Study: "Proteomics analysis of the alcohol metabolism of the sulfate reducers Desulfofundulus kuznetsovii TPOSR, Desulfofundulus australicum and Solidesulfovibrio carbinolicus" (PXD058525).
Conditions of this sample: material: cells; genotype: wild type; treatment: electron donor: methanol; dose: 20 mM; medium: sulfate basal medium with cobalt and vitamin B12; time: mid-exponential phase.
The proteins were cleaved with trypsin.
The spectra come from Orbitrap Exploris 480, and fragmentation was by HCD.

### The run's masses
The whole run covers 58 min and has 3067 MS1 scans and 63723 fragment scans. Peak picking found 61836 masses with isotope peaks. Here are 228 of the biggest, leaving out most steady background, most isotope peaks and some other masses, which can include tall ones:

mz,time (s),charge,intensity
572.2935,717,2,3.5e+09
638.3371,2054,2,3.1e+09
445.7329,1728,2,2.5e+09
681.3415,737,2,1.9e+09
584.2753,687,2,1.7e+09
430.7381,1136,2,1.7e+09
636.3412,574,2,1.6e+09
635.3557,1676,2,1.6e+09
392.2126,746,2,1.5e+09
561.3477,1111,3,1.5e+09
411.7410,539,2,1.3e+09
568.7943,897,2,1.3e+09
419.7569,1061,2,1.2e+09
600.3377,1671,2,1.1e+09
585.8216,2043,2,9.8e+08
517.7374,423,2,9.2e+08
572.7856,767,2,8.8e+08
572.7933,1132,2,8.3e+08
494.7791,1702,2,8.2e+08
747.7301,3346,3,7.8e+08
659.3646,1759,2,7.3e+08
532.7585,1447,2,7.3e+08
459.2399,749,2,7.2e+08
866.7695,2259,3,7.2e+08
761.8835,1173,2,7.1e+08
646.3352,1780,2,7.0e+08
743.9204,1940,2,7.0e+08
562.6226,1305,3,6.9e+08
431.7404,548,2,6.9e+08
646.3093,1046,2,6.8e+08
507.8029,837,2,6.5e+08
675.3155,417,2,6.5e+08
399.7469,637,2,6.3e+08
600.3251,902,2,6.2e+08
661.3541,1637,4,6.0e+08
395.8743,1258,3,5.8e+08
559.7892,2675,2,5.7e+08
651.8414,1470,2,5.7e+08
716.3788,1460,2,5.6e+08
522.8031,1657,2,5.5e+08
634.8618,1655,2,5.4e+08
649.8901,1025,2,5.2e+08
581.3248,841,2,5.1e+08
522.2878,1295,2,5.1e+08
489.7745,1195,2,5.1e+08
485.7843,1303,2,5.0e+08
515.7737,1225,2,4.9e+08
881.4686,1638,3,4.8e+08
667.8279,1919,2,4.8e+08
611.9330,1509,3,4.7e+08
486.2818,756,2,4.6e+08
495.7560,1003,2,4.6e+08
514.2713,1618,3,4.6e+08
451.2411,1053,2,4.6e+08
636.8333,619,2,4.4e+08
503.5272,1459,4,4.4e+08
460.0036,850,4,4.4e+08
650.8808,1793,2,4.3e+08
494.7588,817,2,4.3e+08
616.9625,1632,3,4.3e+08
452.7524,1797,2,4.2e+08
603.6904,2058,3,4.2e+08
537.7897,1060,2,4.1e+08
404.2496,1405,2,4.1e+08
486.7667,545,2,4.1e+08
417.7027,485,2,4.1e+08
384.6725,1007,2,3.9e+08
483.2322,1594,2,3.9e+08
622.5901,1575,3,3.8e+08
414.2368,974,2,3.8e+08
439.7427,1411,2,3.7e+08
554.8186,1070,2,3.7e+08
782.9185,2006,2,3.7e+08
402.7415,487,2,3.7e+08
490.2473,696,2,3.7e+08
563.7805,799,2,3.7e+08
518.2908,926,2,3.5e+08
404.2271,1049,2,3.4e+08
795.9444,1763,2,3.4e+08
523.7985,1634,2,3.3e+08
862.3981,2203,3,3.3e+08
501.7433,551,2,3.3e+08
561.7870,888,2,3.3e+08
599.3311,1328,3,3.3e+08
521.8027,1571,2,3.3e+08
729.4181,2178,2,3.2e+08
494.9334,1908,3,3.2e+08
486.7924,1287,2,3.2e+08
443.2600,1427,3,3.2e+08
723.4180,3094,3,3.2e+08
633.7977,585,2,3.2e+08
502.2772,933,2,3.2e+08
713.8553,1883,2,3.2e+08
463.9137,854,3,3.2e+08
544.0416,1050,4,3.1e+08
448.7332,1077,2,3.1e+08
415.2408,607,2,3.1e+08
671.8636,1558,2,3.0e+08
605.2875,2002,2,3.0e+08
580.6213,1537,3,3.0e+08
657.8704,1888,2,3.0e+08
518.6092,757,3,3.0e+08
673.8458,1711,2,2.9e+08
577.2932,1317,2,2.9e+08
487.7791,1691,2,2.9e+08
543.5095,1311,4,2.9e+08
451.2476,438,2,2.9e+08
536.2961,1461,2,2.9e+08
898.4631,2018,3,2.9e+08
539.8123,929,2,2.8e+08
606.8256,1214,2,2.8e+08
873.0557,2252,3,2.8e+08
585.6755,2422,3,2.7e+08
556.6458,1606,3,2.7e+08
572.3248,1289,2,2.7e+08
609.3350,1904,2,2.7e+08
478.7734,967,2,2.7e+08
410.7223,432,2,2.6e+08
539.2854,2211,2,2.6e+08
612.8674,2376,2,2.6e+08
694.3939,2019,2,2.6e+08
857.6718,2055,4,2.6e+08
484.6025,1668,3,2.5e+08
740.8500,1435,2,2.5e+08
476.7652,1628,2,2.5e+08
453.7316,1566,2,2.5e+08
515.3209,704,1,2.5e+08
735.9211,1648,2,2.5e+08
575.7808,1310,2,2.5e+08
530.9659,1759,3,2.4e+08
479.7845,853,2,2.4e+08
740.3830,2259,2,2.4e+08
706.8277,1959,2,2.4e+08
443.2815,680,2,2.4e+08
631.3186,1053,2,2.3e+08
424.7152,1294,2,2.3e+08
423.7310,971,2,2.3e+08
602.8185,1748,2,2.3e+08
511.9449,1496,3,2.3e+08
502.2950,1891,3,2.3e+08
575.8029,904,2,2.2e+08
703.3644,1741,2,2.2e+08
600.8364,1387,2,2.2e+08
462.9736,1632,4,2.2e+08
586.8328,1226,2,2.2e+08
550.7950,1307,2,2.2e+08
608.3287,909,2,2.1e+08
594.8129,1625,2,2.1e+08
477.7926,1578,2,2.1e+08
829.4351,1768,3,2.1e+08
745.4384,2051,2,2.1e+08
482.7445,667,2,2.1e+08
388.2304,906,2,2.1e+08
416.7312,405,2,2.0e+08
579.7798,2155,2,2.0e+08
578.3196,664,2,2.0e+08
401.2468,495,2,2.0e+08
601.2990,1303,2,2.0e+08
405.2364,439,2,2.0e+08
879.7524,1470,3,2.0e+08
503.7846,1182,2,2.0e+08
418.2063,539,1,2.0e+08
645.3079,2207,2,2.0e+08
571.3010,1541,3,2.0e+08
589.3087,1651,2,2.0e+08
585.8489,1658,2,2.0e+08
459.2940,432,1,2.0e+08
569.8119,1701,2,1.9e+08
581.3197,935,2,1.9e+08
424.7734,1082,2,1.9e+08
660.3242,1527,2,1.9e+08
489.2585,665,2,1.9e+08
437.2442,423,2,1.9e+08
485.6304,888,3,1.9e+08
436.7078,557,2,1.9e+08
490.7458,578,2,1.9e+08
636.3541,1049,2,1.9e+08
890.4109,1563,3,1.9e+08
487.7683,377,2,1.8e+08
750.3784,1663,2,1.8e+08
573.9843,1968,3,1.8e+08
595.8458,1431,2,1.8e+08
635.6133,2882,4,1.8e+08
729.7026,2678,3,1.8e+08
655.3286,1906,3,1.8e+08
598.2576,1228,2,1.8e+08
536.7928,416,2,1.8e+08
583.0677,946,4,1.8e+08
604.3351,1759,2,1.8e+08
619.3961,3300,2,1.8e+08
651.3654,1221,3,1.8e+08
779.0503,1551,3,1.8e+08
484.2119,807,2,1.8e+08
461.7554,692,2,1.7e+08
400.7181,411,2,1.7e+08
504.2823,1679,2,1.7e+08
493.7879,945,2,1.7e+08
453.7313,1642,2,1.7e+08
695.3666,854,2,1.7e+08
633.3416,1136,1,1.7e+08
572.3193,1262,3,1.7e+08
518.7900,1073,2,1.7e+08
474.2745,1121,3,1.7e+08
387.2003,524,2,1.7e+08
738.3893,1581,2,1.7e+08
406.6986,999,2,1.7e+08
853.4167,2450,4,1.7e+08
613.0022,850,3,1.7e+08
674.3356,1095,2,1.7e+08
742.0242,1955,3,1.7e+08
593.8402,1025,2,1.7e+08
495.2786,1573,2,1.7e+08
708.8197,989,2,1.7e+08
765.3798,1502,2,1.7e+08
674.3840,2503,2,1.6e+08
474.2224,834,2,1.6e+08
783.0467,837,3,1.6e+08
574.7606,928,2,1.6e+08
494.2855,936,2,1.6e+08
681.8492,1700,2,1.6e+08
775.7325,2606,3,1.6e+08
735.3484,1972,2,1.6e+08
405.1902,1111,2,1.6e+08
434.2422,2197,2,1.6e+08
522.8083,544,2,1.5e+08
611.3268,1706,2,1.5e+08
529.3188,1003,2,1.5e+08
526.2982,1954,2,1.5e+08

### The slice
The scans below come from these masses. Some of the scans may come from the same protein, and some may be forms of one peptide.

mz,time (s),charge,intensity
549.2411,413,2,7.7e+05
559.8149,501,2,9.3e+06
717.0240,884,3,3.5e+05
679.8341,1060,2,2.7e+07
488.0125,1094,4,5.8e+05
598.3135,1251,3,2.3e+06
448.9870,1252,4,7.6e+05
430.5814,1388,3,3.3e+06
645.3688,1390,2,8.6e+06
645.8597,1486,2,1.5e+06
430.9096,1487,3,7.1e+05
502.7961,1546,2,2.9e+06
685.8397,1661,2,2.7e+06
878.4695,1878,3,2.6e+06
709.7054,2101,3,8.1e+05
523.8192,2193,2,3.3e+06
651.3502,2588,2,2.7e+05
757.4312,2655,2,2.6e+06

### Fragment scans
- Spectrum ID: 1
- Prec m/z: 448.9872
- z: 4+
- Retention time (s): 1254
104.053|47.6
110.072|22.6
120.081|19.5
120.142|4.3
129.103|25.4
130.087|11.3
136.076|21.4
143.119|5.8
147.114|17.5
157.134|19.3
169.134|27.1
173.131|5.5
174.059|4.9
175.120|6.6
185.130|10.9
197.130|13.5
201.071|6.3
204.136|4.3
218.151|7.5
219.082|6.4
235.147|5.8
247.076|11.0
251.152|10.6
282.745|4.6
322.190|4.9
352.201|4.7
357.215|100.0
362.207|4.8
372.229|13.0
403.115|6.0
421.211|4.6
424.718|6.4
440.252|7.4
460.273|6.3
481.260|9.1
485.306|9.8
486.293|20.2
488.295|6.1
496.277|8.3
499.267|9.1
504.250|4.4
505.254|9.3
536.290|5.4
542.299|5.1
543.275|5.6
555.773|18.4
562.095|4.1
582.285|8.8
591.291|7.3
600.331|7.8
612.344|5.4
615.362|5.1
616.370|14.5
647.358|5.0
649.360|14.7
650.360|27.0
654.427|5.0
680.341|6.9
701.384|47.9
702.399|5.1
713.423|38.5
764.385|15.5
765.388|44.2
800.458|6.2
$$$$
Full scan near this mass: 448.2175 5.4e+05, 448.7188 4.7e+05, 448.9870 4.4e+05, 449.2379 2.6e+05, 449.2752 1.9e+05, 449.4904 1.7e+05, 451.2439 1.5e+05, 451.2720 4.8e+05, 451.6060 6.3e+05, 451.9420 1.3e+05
Fragment annotation: 147.114 y1; 543.275 y4; 680.341 y5; 505.254 y8++; 555.773 y9++; 591.291 y10++; 251.152 b2; 352.201 b3; 499.267 b4; 612.344 b5; 129.103 y1-H2O; 130.087 y1-NH3; 582.285 y10-H2O++; 481.260 b4-H2O; 362.207 int. TFL; 104.053 imm M; 110.072 imm H; 120.081 imm F
Candidates, best first:
1. IHTFLATSELHMQHK, 0.99

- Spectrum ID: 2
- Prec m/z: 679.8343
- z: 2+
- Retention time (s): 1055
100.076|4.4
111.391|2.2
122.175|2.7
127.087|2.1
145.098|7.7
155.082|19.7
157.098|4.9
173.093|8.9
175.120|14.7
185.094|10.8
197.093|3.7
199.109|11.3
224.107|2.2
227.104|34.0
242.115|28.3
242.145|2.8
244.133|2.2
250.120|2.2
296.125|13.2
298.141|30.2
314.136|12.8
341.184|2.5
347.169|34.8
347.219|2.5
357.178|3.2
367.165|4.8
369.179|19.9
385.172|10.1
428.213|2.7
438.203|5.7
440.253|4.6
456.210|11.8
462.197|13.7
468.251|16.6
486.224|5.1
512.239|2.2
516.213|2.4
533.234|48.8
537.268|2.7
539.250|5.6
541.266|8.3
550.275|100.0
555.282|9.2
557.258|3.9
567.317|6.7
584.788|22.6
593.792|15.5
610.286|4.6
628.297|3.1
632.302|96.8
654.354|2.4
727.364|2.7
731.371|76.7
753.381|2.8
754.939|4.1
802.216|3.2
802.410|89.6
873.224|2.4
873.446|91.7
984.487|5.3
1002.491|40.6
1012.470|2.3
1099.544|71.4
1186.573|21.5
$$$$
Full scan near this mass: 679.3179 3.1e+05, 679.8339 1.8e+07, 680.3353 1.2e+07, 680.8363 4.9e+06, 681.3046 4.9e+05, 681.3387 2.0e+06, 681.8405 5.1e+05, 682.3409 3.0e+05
Fragment annotation: 175.120 y1; 347.169 y3; 462.197 y4; 533.234 y5; 632.302 y6; 731.371 y7; 802.410 y8; 873.446 y9; 1002.491 y10; 1099.544 y11; 550.275 y11++; 1186.573 y12; 593.792 y12++; 173.093 b2; 357.178 b4; 486.224 b5; 557.258 b6; 628.297 b7; 727.364 b8; 984.487 y10-H2O; 541.266 y11-H2O++; 584.788 y12-H2O++; 155.082 b2-H2O; 242.115 b3-H2O; 539.250 b6-H2O; 610.286 b7-H2O; 145.098 a2; 157.098 int. SP-CO; 185.094 int. SP; 199.109 int. PE-CO; 227.104 int. PE; 296.125 int. SPE-H2O; 298.141 int. PEA; 314.136 int. SPE; 369.179 int. PEAA; 385.172 int. SPEA; 468.251 int. PEAAV; 567.317 int. PEAAVV
Candidates, best first:
1. ATSPEAAVVADGDR, 0.99

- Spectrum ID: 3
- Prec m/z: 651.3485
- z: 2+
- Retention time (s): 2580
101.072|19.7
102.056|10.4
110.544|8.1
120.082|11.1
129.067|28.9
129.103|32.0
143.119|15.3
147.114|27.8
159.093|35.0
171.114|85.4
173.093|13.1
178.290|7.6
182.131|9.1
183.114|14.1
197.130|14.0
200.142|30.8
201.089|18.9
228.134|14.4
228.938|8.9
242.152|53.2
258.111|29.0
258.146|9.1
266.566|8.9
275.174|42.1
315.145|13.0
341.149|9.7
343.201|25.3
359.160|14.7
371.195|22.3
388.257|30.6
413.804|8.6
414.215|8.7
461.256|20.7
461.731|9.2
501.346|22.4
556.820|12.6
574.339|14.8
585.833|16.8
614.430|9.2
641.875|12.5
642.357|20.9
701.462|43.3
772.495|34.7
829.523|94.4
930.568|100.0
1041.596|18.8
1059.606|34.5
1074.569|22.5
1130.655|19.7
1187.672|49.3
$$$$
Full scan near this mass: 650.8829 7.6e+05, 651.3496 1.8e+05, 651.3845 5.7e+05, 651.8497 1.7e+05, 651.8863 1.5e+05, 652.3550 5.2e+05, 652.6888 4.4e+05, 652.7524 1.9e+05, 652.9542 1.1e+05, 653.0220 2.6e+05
Fragment annotation: 147.114 y1; 275.174 y2; 461.256 y3; 574.339 y4; 1074.569 y7; 228.134 b2; 414.215 b3; 129.103 y1-H2O; 258.146 y2-NH3; 101.072 a1; 200.142 a2; 159.093 imm W
Candidates, best first:
1. QVWQWLWQK, 0.99
Probably co-isolated: IGAETGASILLGAK/2 at m/z 650.88, with 171.114 b2; 242.152 b3; 371.195 b4; 388.257 y4; 501.346 y5; 614.430 y6; 701.462 y7; 772.495 y8; 829.523 y9; 930.568 y10; 1059.606 y11; 1130.655 y12; 1187.672 y13

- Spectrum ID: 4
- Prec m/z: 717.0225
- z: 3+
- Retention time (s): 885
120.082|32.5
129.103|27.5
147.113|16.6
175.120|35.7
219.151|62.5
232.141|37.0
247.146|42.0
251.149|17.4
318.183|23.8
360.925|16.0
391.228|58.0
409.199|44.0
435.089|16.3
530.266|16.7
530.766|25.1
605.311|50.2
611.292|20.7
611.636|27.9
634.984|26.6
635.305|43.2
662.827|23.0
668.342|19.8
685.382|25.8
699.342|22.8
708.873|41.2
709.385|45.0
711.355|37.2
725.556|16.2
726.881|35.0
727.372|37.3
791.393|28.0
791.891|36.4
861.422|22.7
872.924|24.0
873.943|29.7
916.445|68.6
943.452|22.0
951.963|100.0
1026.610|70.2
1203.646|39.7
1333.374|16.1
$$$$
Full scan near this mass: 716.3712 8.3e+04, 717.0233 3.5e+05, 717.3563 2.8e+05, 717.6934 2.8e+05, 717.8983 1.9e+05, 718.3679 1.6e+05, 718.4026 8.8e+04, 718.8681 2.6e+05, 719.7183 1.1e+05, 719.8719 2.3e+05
Fragment annotation: 175.120 y1; 391.228 y6++; 605.311 y11++; 662.827 y12++; 726.881 y13++; 791.393 y14++; 872.924 y15++; 916.445 y16++; 951.963 y17++; 247.146 b2; 318.183 b3; 943.452 b17-H2O++; 219.151 a2; 711.355 p-NH3+++; 120.082 imm F; 791.891 y14++ M+1
Candidates, best first:
1. FVASYEKDGQAGDIREHAR, 0.99

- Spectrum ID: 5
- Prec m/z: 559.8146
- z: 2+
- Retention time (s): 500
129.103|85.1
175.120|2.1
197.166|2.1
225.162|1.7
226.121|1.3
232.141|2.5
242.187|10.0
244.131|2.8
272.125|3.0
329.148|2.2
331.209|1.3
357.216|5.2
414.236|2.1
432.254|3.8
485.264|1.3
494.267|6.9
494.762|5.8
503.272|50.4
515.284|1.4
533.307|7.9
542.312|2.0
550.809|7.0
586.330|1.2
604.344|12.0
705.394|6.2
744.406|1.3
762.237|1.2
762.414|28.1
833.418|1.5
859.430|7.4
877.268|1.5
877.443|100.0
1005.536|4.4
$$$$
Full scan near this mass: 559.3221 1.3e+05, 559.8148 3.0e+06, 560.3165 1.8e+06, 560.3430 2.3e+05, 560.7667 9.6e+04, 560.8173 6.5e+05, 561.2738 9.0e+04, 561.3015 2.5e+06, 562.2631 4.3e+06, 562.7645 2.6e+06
Fragment annotation: 175.120 y1; 232.141 y2; 331.209 y3; 432.254 y4; 533.307 y5; 604.344 y6; 705.394 y7; 762.414 y8; 877.443 y9; 1005.536 y10; 503.272 y10++; 242.187 b2; 357.216 b3; 414.236 b4; 515.284 b5; 744.406 y8-H2O; 859.430 y9-H2O; 494.267 y10-H2O++; 494.762 y10-NH3++; 225.162 b2-NH3; 550.809 p-H2O++; 244.131 int. KD
Candidates, best first:
1. IKDGTATTVGR, 0.99

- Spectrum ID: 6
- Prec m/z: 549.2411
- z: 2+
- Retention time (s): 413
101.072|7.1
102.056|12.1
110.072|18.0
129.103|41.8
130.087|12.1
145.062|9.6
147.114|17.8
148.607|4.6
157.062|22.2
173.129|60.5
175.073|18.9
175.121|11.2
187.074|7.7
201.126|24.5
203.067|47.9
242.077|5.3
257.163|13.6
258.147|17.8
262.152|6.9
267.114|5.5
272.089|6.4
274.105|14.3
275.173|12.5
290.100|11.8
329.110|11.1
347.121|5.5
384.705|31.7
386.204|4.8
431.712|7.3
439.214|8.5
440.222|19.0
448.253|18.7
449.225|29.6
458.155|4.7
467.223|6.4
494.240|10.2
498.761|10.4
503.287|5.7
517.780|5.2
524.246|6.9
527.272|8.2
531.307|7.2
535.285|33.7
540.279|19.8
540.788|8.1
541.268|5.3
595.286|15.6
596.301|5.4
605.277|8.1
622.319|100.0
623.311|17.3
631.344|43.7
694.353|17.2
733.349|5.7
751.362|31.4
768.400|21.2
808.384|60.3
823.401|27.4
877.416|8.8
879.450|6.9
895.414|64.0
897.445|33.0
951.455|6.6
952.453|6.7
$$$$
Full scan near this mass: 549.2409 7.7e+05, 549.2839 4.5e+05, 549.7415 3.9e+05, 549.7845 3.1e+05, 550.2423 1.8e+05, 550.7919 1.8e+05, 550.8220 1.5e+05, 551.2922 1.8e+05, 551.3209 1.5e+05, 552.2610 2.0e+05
Fragment annotation: 175.121 y1; 262.152 y2; 448.253 y4; 535.285 y5; 622.319 y6; 751.362 y7; 808.384 y8; 895.414 y9; 203.067 b2; 290.100 b3; 347.121 b4; 733.349 y7-H2O; 272.089 b3-H2O; 329.110 b4-H2O; 458.155 b5-H2O; 175.073 a2; 274.105 int. SGE; 102.056 imm E
Candidates, best first:
1. SDSGESSSVSR, 0.99

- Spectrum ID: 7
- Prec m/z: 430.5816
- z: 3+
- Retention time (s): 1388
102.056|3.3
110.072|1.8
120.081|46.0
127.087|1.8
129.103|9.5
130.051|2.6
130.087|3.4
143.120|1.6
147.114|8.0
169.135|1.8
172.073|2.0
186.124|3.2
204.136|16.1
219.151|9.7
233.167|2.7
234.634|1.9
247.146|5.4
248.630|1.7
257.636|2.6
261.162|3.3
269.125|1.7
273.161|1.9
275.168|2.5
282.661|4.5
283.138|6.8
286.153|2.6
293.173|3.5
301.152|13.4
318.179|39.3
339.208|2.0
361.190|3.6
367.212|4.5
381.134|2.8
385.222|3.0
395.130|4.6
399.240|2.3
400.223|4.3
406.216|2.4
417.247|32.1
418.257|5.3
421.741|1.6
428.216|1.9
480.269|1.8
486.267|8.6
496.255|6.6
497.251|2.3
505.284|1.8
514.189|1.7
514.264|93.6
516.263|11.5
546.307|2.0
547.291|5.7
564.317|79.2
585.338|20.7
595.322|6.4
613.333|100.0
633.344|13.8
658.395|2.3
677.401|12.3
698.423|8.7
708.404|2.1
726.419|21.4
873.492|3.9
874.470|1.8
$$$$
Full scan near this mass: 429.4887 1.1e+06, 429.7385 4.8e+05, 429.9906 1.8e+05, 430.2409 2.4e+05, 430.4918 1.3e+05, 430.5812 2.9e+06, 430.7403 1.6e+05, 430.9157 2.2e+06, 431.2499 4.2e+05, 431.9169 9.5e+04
Fragment annotation: 147.114 y1; 204.136 y2; 318.179 y3; 417.247 y4; 564.317 y5; 282.661 y5++; 677.401 y6; 339.208 y6++; 286.153 b2; 385.222 b3; 514.264 b4; 257.636 b4++; 613.333 b5; 726.419 b6; 873.492 b7; 129.103 y1-H2O; 130.087 y1-NH3; 186.124 y2-H2O; 301.152 y3-NH3; 399.240 y4-H2O; 400.223 y4-NH3; 547.291 y5-NH3; 269.125 b2-NH3; 367.212 b3-H2O; 496.255 b4-H2O; 248.630 b4-H2O++; 595.322 b5-H2O; 708.404 b6-H2O; 102.056 a1; 486.267 a4; 585.338 a5; 698.423 a6; 172.073 int. NG; 219.151 int. FV-CO; 233.167 int. IF-CO; 247.146 int. FV; 261.162 int. IF; 361.190 int. FVN; 120.081 imm F
Candidates, best first:
1. ERVEVIFVNGK, 0.99

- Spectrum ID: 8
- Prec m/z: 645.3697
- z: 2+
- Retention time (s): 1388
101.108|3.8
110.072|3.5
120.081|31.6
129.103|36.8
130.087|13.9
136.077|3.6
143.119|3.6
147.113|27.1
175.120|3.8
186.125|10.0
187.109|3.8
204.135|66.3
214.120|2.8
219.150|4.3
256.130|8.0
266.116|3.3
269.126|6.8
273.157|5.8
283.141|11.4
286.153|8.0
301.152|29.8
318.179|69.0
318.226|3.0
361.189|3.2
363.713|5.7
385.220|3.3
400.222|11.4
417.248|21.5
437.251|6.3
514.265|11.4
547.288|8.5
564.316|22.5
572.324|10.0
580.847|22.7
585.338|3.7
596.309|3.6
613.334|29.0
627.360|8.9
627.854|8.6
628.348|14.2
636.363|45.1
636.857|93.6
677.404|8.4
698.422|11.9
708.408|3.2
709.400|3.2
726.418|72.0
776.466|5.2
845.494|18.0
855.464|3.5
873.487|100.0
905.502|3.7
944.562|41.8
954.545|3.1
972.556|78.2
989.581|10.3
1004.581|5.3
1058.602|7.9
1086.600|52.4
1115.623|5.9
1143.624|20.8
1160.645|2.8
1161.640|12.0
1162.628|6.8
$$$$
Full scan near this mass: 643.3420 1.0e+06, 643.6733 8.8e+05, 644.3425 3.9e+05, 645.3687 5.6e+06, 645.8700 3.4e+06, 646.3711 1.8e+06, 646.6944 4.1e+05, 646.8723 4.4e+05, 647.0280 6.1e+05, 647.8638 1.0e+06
Same neutral mass as scan 7, in a different charge state and at about the same time. Shared peaks include that scan's b6, b7, y1, y2, y3, y4, y5 and y6.
Fragment annotation: 147.113 y1; 204.135 y2; 318.179 y3; 417.248 y4; 564.316 y5; 677.404 y6; 776.466 y7; 1004.581 y9; 580.847 y10++; 286.153 b2; 385.220 b3; 514.265 b4; 613.334 b5; 726.418 b6; 363.713 b6++; 873.487 b7; 437.251 b7++; 972.556 b8; 1086.600 b9; 1143.624 b10; 129.103 y1-H2O; 130.087 y1-NH3; 186.125 y2-H2O; 187.109 y2-NH3; 301.152 y3-NH3; 400.222 y4-NH3; 547.288 y5-NH3; 269.126 b2-NH3; 596.309 b5-NH3; 708.408 b6-H2O; 954.545 b8-H2O; 585.338 a5; 698.422 a6; 845.494 a7; 944.562 a8; 1058.602 a9; 1115.623 a10; 636.363 p-H2O++; 636.857 p-NH3++; 214.120 int. VN; 361.189 int. FVN; 101.108 imm K; 120.081 imm F
Candidates, best first:
1. ERVEVIFVNGK, 0.99

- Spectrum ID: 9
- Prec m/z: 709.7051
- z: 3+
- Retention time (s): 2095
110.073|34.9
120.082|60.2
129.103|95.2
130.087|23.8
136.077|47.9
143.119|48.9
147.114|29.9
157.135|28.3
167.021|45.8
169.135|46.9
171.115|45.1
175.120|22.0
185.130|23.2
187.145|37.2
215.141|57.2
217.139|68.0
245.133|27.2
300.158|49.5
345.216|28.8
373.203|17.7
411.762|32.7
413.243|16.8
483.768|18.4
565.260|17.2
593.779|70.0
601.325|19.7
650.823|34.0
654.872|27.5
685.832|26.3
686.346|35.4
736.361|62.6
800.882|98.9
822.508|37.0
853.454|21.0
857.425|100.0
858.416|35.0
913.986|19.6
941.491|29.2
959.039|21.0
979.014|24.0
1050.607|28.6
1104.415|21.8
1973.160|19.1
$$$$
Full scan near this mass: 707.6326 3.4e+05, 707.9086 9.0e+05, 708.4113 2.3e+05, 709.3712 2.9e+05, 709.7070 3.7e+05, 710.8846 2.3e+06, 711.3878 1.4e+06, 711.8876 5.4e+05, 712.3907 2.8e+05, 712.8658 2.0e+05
Fragment annotation: 175.120 y1; 373.203 y6++; 565.260 y10++; 593.779 y11++; 685.832 y13++; 736.361 y14++; 800.882 y15++; 857.425 y16++; 171.115 b2; 300.158 b3; 413.243 b4; 143.119 a2
Candidates, best first:
1. GLEILETALGGPDDERGEVR at M+1, 0.99

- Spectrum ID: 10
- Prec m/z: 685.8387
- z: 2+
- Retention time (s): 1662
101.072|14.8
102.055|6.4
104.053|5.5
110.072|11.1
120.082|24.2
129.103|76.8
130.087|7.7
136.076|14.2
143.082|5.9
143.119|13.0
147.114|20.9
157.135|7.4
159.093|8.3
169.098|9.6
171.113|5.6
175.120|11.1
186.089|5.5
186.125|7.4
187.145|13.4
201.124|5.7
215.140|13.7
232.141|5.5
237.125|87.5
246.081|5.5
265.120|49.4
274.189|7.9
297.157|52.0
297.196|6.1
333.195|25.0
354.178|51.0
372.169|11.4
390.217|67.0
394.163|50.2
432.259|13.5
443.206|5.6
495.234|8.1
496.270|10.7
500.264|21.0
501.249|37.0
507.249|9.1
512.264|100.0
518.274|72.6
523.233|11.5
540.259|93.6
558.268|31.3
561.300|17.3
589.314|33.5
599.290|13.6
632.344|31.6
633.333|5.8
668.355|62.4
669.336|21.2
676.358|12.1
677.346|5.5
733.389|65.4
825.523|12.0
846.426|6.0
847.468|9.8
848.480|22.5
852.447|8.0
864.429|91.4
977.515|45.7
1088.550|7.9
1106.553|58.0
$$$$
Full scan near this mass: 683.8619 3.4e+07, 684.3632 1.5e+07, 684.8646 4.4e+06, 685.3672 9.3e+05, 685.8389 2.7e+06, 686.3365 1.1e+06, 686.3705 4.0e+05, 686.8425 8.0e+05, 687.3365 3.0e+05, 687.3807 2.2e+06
Fragment annotation: 175.120 y1; 232.141 y2; 432.259 y4; 561.300 y5; 632.344 y6; 733.389 y7; 864.429 y8; 977.515 y9; 1106.553 y10; 265.120 b2; 394.163 b3; 507.249 b4; 846.426 y8-H2O; 1088.550 y10-H2O; 237.125 a2; 102.055 imm E; 104.053 imm M; 136.076 imm Y
Candidates, best first:
1. TYEIMTAESIGR, 0.99

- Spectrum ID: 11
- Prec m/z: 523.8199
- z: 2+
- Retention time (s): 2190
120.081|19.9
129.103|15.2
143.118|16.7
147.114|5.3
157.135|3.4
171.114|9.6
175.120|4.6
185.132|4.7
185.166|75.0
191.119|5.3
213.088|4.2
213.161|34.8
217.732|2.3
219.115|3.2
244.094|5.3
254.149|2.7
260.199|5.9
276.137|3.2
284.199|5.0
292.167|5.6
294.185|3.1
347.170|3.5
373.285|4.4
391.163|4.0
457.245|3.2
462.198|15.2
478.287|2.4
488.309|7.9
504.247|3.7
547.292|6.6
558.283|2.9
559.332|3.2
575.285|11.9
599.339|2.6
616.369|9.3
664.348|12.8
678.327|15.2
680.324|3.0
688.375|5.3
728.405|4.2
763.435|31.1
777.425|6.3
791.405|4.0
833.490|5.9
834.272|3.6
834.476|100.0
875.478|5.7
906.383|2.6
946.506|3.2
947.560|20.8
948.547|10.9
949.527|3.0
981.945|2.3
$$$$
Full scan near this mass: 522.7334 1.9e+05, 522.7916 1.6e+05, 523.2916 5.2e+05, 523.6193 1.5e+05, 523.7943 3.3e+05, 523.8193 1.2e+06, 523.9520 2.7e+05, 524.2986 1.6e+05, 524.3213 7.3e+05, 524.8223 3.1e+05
Fragment annotation: 147.114 y1; 260.199 y2; 373.285 y3; 488.309 y4; 616.369 y5; 763.435 y6; 834.476 y7; 947.560 y8; 213.161 b2; 284.199 b3; 559.332 b5; 129.103 y1-H2O; 599.339 y5-NH3; 185.166 a2; 191.119 int. AF-CO; 219.115 int. AF; 244.094 int. QD; 276.137 int. FQ; 347.170 int. AFQ; 391.163 int. FQD; 462.198 int. AFQD; 504.247 int. FQDI; 120.081 imm F
Candidates, best first:
1. VLAFQDILK, 0.99

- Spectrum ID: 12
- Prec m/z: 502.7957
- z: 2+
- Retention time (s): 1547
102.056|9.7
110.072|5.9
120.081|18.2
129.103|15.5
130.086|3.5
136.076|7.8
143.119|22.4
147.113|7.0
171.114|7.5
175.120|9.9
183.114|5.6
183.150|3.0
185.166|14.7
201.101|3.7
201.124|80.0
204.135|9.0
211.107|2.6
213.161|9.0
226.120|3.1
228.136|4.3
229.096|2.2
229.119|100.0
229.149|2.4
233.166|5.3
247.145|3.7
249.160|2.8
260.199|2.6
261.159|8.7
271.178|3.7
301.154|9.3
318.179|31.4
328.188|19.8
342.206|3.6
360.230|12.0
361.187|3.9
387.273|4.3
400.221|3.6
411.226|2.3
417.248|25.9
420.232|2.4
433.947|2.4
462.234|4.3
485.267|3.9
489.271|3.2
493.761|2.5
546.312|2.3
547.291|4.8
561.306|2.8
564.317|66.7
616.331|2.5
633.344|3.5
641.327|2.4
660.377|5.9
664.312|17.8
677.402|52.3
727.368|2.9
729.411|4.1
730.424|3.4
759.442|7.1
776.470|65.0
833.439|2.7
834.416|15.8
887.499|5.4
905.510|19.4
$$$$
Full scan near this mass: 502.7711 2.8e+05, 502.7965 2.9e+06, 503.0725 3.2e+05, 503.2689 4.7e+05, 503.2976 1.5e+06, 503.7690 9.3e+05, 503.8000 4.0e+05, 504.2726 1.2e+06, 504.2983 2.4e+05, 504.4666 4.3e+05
Against scan 7, this peptide measures about 285.15 Da lighter. Recurring here: scan 7's y1, y2, y3, y4, y5 and y6. Shifted by that mass: scan 7's b4 to 229.119 (b2 here), b5 to 328.188 (b3 here).
Fragment annotation: 147.113 y1; 204.135 y2; 318.179 y3; 417.248 y4; 564.317 y5; 677.402 y6; 776.470 y7; 905.510 y8; 229.119 b2; 328.188 b3; 129.103 y1-H2O; 130.086 y1-NH3; 301.154 y3-NH3; 400.221 y4-NH3; 547.291 y5-NH3; 660.377 y6-NH3; 759.442 y7-NH3; 887.499 y8-H2O; 211.107 b2-H2O; 201.124 a2; 185.166 int. VI-CO; 213.161 int. VI; 233.166 int. IF-CO; 247.145 int. FV; 261.159 int. IF; 342.206 int. EVI; 360.230 int. VIF; 361.187 int. FVN; 489.271 int. EVIF; 102.056 imm E; 120.081 imm F
Candidates, best first:
1. VEVIFVNGK, 0.99

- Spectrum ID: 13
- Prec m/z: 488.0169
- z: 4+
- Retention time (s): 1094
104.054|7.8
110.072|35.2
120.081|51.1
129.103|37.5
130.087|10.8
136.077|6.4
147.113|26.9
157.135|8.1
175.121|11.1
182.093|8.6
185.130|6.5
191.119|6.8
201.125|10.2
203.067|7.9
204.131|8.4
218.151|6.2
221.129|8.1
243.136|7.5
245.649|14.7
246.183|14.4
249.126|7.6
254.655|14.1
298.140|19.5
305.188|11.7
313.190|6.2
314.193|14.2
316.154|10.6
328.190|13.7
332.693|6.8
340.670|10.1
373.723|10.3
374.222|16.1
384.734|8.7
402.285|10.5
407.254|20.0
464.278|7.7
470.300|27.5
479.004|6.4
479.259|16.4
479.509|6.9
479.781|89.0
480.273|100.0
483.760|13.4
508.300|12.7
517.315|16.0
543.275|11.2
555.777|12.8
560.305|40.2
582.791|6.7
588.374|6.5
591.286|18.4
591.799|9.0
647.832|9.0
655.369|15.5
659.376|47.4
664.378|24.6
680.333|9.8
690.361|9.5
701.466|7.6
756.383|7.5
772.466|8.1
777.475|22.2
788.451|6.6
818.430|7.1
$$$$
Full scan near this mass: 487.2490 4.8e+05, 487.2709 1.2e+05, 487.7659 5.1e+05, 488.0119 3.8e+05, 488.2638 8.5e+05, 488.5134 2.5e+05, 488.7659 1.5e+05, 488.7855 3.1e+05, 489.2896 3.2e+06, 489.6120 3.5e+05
Compared with scan 1, this peptide measures about 156.12 Da heavier. Shared peaks include scan 1's y1, y4, y5, y9++ and y10++.
Fragment annotation: 147.113 y1; 543.275 y4; 680.333 y5; 340.670 y5++; 555.777 y9++; 591.286 y10++; 647.832 y11++; 407.254 b3; 204.131 b3++; 508.300 b4; 254.655 b4++; 655.369 b5; 328.190 b5++; 384.734 b6++; 129.103 y1-H2O; 130.087 y1-NH3; 245.649 b4-H2O++; 483.760 p-NH3++++; 104.054 imm M; 110.072 imm H; 120.081 imm F
Candidates, best first:
1. RIHTFLATSELHMQHK, 0.90
Probably co-isolated: DSIVAAAEAK/2 at m/z 487.76, with 203.067 b2; 218.151 y2; 316.154 b3; 560.305 y6; 659.376 y7; 772.466 y8

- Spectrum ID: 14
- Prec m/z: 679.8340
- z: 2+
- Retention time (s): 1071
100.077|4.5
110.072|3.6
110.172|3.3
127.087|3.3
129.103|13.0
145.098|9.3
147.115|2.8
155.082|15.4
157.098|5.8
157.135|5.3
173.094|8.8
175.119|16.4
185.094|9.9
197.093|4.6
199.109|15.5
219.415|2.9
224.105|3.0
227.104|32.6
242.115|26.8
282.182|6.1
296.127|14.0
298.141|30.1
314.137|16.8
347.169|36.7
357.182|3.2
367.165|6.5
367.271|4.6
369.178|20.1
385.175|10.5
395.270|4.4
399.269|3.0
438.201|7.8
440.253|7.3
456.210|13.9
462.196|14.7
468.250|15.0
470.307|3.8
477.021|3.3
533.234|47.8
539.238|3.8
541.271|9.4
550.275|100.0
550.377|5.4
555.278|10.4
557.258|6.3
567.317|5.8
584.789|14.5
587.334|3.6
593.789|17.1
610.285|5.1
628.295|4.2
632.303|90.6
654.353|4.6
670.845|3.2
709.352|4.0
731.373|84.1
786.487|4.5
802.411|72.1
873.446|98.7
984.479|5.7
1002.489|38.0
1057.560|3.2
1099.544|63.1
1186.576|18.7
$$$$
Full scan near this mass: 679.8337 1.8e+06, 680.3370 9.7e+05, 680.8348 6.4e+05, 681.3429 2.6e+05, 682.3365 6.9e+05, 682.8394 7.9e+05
The same precursor as scan 2 and at about the same time. The peaks in common include scan 2's y7, y8, y9, y10, y11, y11++, y12 and y12++.
Fragment annotation: 175.119 y1; 347.169 y3; 462.196 y4; 533.234 y5; 632.303 y6; 731.373 y7; 802.411 y8; 873.446 y9; 1002.489 y10; 1099.544 y11; 550.275 y11++; 1186.576 y12; 593.789 y12++; 173.094 b2; 357.182 b4; 557.258 b6; 628.295 b7; 984.479 y10-H2O; 541.271 y11-H2O++; 584.789 y12-H2O++; 155.082 b2-H2O; 242.115 b3-H2O; 610.285 b7-H2O; 709.352 b8-H2O; 145.098 a2; 157.098 int. SP-CO; 185.094 int. SP; 199.109 int. PE-CO; 227.104 int. PE; 296.127 int. SPE-H2O; 298.141 int. PEA; 314.137 int. SPE; 369.178 int. PEAA; 385.175 int. SPEA; 468.250 int. PEAAV; 567.317 int. PEAAVV
Candidates, best first:
1. ATSPEAAVVADGDR, 0.99

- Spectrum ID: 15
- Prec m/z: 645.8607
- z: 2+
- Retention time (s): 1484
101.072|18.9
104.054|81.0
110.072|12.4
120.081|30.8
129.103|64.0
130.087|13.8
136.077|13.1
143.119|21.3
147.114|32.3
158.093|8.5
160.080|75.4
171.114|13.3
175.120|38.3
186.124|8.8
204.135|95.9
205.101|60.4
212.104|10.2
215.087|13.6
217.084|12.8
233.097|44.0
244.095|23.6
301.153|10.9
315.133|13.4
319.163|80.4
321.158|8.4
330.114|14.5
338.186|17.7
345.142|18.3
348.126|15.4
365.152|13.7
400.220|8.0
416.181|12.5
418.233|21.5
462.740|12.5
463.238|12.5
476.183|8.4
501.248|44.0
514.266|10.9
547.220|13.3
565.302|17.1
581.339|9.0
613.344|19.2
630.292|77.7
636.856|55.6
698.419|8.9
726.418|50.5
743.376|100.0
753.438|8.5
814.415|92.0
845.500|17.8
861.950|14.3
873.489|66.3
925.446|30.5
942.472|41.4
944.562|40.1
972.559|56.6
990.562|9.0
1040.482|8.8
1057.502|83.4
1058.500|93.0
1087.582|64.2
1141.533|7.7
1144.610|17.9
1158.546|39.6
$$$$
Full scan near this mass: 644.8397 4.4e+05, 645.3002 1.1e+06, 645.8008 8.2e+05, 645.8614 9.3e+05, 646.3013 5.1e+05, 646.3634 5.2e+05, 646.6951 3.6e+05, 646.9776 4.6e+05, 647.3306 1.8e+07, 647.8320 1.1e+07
Against scan 8, the neutral mass is about 0.98 Da heavier. The peaks in common include that scan's b4, b6, b7, b8, y1 and y2. Shifted by that mass: scan 8's b9 to 1087.582, b10 to 1144.610, y3 to 319.163, y4 to 418.233, y5 to 565.302.
Fragment annotation: 147.114 y1; 204.135 y2; 319.163 y3; 418.233 y4; 565.302 y5; 581.339 y10++; 514.266 b4; 726.418 b6; 873.489 b7; 972.559 b8; 1087.582 b9; 1144.610 b10; 129.103 y1-H2O; 130.087 y1-NH3; 186.124 y2-H2O; 301.153 y3-H2O; 400.220 y4-H2O; 944.562 a8; 636.856 p-H2O++; 120.081 imm F
Candidates, best first:
1. ERVEVIFVN(deam)GK, 0.98

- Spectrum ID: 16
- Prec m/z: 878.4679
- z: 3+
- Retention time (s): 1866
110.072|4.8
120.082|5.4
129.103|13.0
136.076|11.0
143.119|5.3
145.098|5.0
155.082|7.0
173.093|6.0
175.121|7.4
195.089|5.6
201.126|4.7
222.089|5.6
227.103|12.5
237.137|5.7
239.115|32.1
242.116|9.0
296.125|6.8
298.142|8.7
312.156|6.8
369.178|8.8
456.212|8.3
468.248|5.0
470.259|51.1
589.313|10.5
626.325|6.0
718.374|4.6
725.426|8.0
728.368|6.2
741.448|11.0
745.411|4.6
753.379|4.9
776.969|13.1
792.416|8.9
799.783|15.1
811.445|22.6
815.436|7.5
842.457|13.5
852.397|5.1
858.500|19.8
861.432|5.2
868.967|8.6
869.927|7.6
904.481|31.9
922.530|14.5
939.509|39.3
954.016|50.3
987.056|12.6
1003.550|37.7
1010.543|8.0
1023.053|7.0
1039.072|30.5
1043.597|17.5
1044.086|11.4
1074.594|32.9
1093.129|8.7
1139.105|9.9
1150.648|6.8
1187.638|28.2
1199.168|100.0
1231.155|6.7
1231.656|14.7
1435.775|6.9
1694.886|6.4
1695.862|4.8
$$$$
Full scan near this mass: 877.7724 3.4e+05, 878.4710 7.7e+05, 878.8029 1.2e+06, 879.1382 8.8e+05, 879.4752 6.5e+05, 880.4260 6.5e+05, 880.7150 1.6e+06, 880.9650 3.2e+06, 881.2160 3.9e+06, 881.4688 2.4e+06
Against scan 2, the neutral mass is about 1274.73 Da heavier. Recurring here: scan 2's b2 and y1. Moved by the same mass, divided by the ion's charge: that scan's y11++ to 1187.638 (y24++ here), y12++ to 1231.155 (y25++ here).
Fragment annotation: 175.121 y1; 589.313 y5; 745.411 y7; 842.457 y8; 939.509 y9; 470.259 y9++; 1010.543 y10; 725.426 y14++; 811.445 y16++; 868.967 y17++; 904.481 y18++; 954.016 y19++; 1003.550 y20++; 1039.072 y21++; 1074.594 y22++; 1139.105 y23++; 1187.638 y24++; 1231.155 y25++; 173.093 b2; 1694.886 b18; 1023.053 b22++; 728.368 y7-NH3; 155.082 b2-H2O; 242.116 b3-H2O; 145.098 a2; 227.103 int. PE; 298.142 int. PEA; 369.178 int. PEAA; 468.248 int. PEAAV; 136.076 imm Y; 1231.656 y25++ M+1
Candidates, best first:
1. ATSPEAAVVADGDRVALAPPGVPGPYR, 0.99

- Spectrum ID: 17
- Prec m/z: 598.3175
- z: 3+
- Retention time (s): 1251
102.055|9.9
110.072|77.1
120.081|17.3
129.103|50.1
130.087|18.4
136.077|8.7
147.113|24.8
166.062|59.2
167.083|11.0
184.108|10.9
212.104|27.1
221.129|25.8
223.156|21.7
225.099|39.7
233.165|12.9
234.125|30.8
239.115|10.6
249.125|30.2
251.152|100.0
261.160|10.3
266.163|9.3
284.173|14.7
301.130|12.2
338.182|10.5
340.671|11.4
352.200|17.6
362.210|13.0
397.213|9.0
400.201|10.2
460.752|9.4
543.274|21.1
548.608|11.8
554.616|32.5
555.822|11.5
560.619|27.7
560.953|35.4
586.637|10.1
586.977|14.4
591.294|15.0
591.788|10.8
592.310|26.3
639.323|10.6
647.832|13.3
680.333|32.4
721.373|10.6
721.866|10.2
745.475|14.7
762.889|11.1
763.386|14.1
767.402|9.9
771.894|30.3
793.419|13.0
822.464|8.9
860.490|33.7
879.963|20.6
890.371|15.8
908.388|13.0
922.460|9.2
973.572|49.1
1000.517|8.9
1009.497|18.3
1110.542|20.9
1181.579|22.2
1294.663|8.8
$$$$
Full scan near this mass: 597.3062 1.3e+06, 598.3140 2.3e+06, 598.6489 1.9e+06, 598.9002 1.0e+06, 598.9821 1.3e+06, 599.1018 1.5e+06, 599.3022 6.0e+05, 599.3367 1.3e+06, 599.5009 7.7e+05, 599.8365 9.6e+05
Same neutral mass as scan 1, at another charge and at about the same time. Shared peaks include that scan's b2, b3, y1, y4, y5 and y10++.
Fragment annotation: 147.113 y1; 284.173 y2; 543.274 y4; 680.333 y5; 340.671 y5++; 793.419 y6; 397.213 y6++; 922.460 y7; 1009.497 y8; 1110.542 y9; 1181.579 y10; 591.294 y10++; 1294.663 y11; 647.832 y11++; 721.373 y12++; 771.894 y13++; 560.619 y14+++; 251.152 b2; 352.200 b3; 1000.517 b9; 129.103 y1-H2O; 130.087 y1-NH3; 266.163 y2-H2O; 639.323 y11-NH3++; 762.889 y13-H2O++; 763.386 y13-NH3++; 223.156 a2; 592.310 p-H2O+++; 221.129 int. TF-CO; 233.165 int. FL-CO; 239.115 int. HT; 249.125 int. TF; 261.160 int. FL; 362.210 int. TFL; 102.055 imm E; 110.072 imm H; 120.081 imm F; 560.953 y14+++ M+1
Candidates, best first:
1. IHTFLATSELHMQHK, 0.99

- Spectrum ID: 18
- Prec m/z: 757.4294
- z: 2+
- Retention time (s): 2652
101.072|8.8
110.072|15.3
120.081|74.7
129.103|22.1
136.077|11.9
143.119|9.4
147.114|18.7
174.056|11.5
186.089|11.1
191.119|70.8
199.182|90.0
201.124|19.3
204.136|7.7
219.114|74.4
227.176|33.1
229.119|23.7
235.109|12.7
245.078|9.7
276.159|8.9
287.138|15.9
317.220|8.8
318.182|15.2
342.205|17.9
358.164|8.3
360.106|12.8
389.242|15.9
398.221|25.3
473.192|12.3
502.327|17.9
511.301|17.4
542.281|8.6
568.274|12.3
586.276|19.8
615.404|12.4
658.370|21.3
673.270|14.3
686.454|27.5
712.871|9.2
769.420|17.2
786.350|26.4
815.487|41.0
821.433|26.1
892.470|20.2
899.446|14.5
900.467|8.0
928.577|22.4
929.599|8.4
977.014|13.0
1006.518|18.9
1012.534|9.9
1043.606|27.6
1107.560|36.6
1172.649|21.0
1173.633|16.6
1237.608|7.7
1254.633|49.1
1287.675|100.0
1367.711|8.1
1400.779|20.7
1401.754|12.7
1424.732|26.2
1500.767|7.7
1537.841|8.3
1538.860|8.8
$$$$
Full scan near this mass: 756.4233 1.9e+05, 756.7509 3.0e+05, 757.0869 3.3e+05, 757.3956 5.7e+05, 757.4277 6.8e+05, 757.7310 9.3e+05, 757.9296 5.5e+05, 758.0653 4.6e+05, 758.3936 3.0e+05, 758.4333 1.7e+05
Fragment annotation: 147.114 y1; 276.159 y2; 389.242 y3; 502.327 y4; 615.404 y5; 686.454 y6; 815.487 y7; 928.577 y8; 1043.606 y9; 1172.649 y10; 1287.675 y11; 1400.779 y12; 227.176 b2; 342.205 b3; 586.276 b5; 899.446 b8; 1012.534 b9; 129.103 y1-H2O; 568.274 b5-H2O; 199.182 a2; 358.164 int. LDE; 360.106 int. DED; 473.192 int. LDED
Candidates, best first:
1. ILDEDIEALILEK, 0.99
Probably co-isolated: AFVETGQLGIFTNAYFLGGHK/3 at m/z 757.40, with 219.114 b2; 318.182 b3; 511.301 y5; 658.370 y6; 821.433 y7; 892.470 y8; 1006.518 y9; 1107.560 y10; 1254.633 y11; 1367.711 y12

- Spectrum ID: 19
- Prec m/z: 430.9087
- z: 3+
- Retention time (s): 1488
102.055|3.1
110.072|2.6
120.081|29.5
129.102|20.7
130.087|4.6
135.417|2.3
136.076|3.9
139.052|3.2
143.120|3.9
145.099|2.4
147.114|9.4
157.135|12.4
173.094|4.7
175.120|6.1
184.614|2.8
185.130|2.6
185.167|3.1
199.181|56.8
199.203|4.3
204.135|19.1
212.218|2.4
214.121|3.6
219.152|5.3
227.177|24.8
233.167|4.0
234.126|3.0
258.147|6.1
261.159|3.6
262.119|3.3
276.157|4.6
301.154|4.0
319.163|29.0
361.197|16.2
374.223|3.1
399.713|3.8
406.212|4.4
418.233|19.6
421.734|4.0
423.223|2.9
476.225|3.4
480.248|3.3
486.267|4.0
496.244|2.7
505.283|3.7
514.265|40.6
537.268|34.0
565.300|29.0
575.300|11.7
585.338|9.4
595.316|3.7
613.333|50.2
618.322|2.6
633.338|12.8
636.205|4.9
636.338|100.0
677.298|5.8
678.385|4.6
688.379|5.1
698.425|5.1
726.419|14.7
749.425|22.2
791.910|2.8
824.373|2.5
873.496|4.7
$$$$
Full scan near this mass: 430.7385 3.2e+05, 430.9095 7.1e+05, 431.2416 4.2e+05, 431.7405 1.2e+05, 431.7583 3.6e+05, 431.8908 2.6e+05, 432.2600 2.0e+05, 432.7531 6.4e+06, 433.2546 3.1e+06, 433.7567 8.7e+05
The same neutral mass as scan 15, at another charge and at about the same time. Recurring here: scan 15's b4, b6, b7, y1, y2, y3, y4 and y5.
Fragment annotation: 147.114 y1; 204.135 y2; 319.163 y3; 418.233 y4; 565.300 y5; 678.385 y6; 514.265 b4; 613.333 b5; 726.419 b6; 873.496 b7; 129.102 y1-H2O; 130.087 y1-NH3; 301.154 y3-H2O; 102.055 a1; 486.267 a4; 585.338 a5; 698.425 a6; 120.081 imm F
Candidates, best first:
1. ERVEVIFVN(deam)GK, 0.99

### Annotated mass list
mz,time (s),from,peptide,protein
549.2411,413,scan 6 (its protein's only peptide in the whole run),SDSGESSSVSR,flgM (rests on one peptide)
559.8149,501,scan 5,IKDGTATTVGR,leuA
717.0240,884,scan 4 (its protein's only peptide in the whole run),FVASYEKDGQAGDIREHAR,YchJ-like middle NTF2-like domain-containing protein (A0A4P6HNE0) (rests on one peptide)
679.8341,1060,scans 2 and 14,ATSPEAAVVADGDR,Thiamine S protein (A0A4P6HFC4)
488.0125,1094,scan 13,RIHTFLATSELHMQHK,leuA
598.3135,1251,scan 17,IHTFLATSELHMQHK,leuA
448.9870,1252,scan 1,IHTFLATSELHMQHK,leuA
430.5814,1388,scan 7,ERVEVIFVNGK,Thiamine S protein (A0A4P6HFC4)
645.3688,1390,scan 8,ERVEVIFVNGK,Thiamine S protein (A0A4P6HFC4)
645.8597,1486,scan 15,ERVEVIFVN(deam)GK,Thiamine S protein (A0A4P6HFC4)
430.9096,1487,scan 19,ERVEVIFVN(deam)GK,Thiamine S protein (A0A4P6HFC4)
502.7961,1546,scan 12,VEVIFVNGK,Thiamine S protein (A0A4P6HFC4)
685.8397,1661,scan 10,TYEIMTAESIGR,leuA
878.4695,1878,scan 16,ATSPEAAVVADGDRVALAPPGVPGPYR,Thiamine S protein (A0A4P6HFC4)
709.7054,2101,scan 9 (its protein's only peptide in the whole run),GLEILETALGGPDDERGEVR at M+1,YchJ-like middle NTF2-like domain-containing protein (A0A4P6HNE0) (rests on one peptide)
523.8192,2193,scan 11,VLAFQDILK,rlmN
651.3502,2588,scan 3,QVWQWLWQK,rlmN
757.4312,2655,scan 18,ILDEDIEALILEK,leuA

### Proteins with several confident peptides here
- Scans 1, 5, 10, 13, 17 and 18: 5 peptides of 2-isopropylmalate synthase (leuA, A0A4P6HM07, Solidesulfovibrio carbinolicus). These scans cover residues 97-112, 312-323, 372-384 and 470-480 of its 513 residues.
- Scans 2, 7, 8, 12, 14, 15, 16 and 19: 4 peptides of Thiamine S protein (C3Y92_00785, A0A4P6HFC4, Solidesulfovibrio carbinolicus). These scans cover residues 48-85 of its 94 residues.
- Scans 3 and 11: 2 peptides of Probable dual-specificity RNA methyltransferase RlmN (rlmN, A0A4V0YQC0, Solidesulfovibrio carbinolicus). These scans cover residues 28-36 and 307-315 of its 351 residues.
- Scans 4 and 9: 2 peptides of YchJ-like middle NTF2-like domain-containing protein (C3Y92_16480, A0A4P6HNE0, Solidesulfovibrio carbinolicus). These scans cover residues 79-117 of its 166 residues.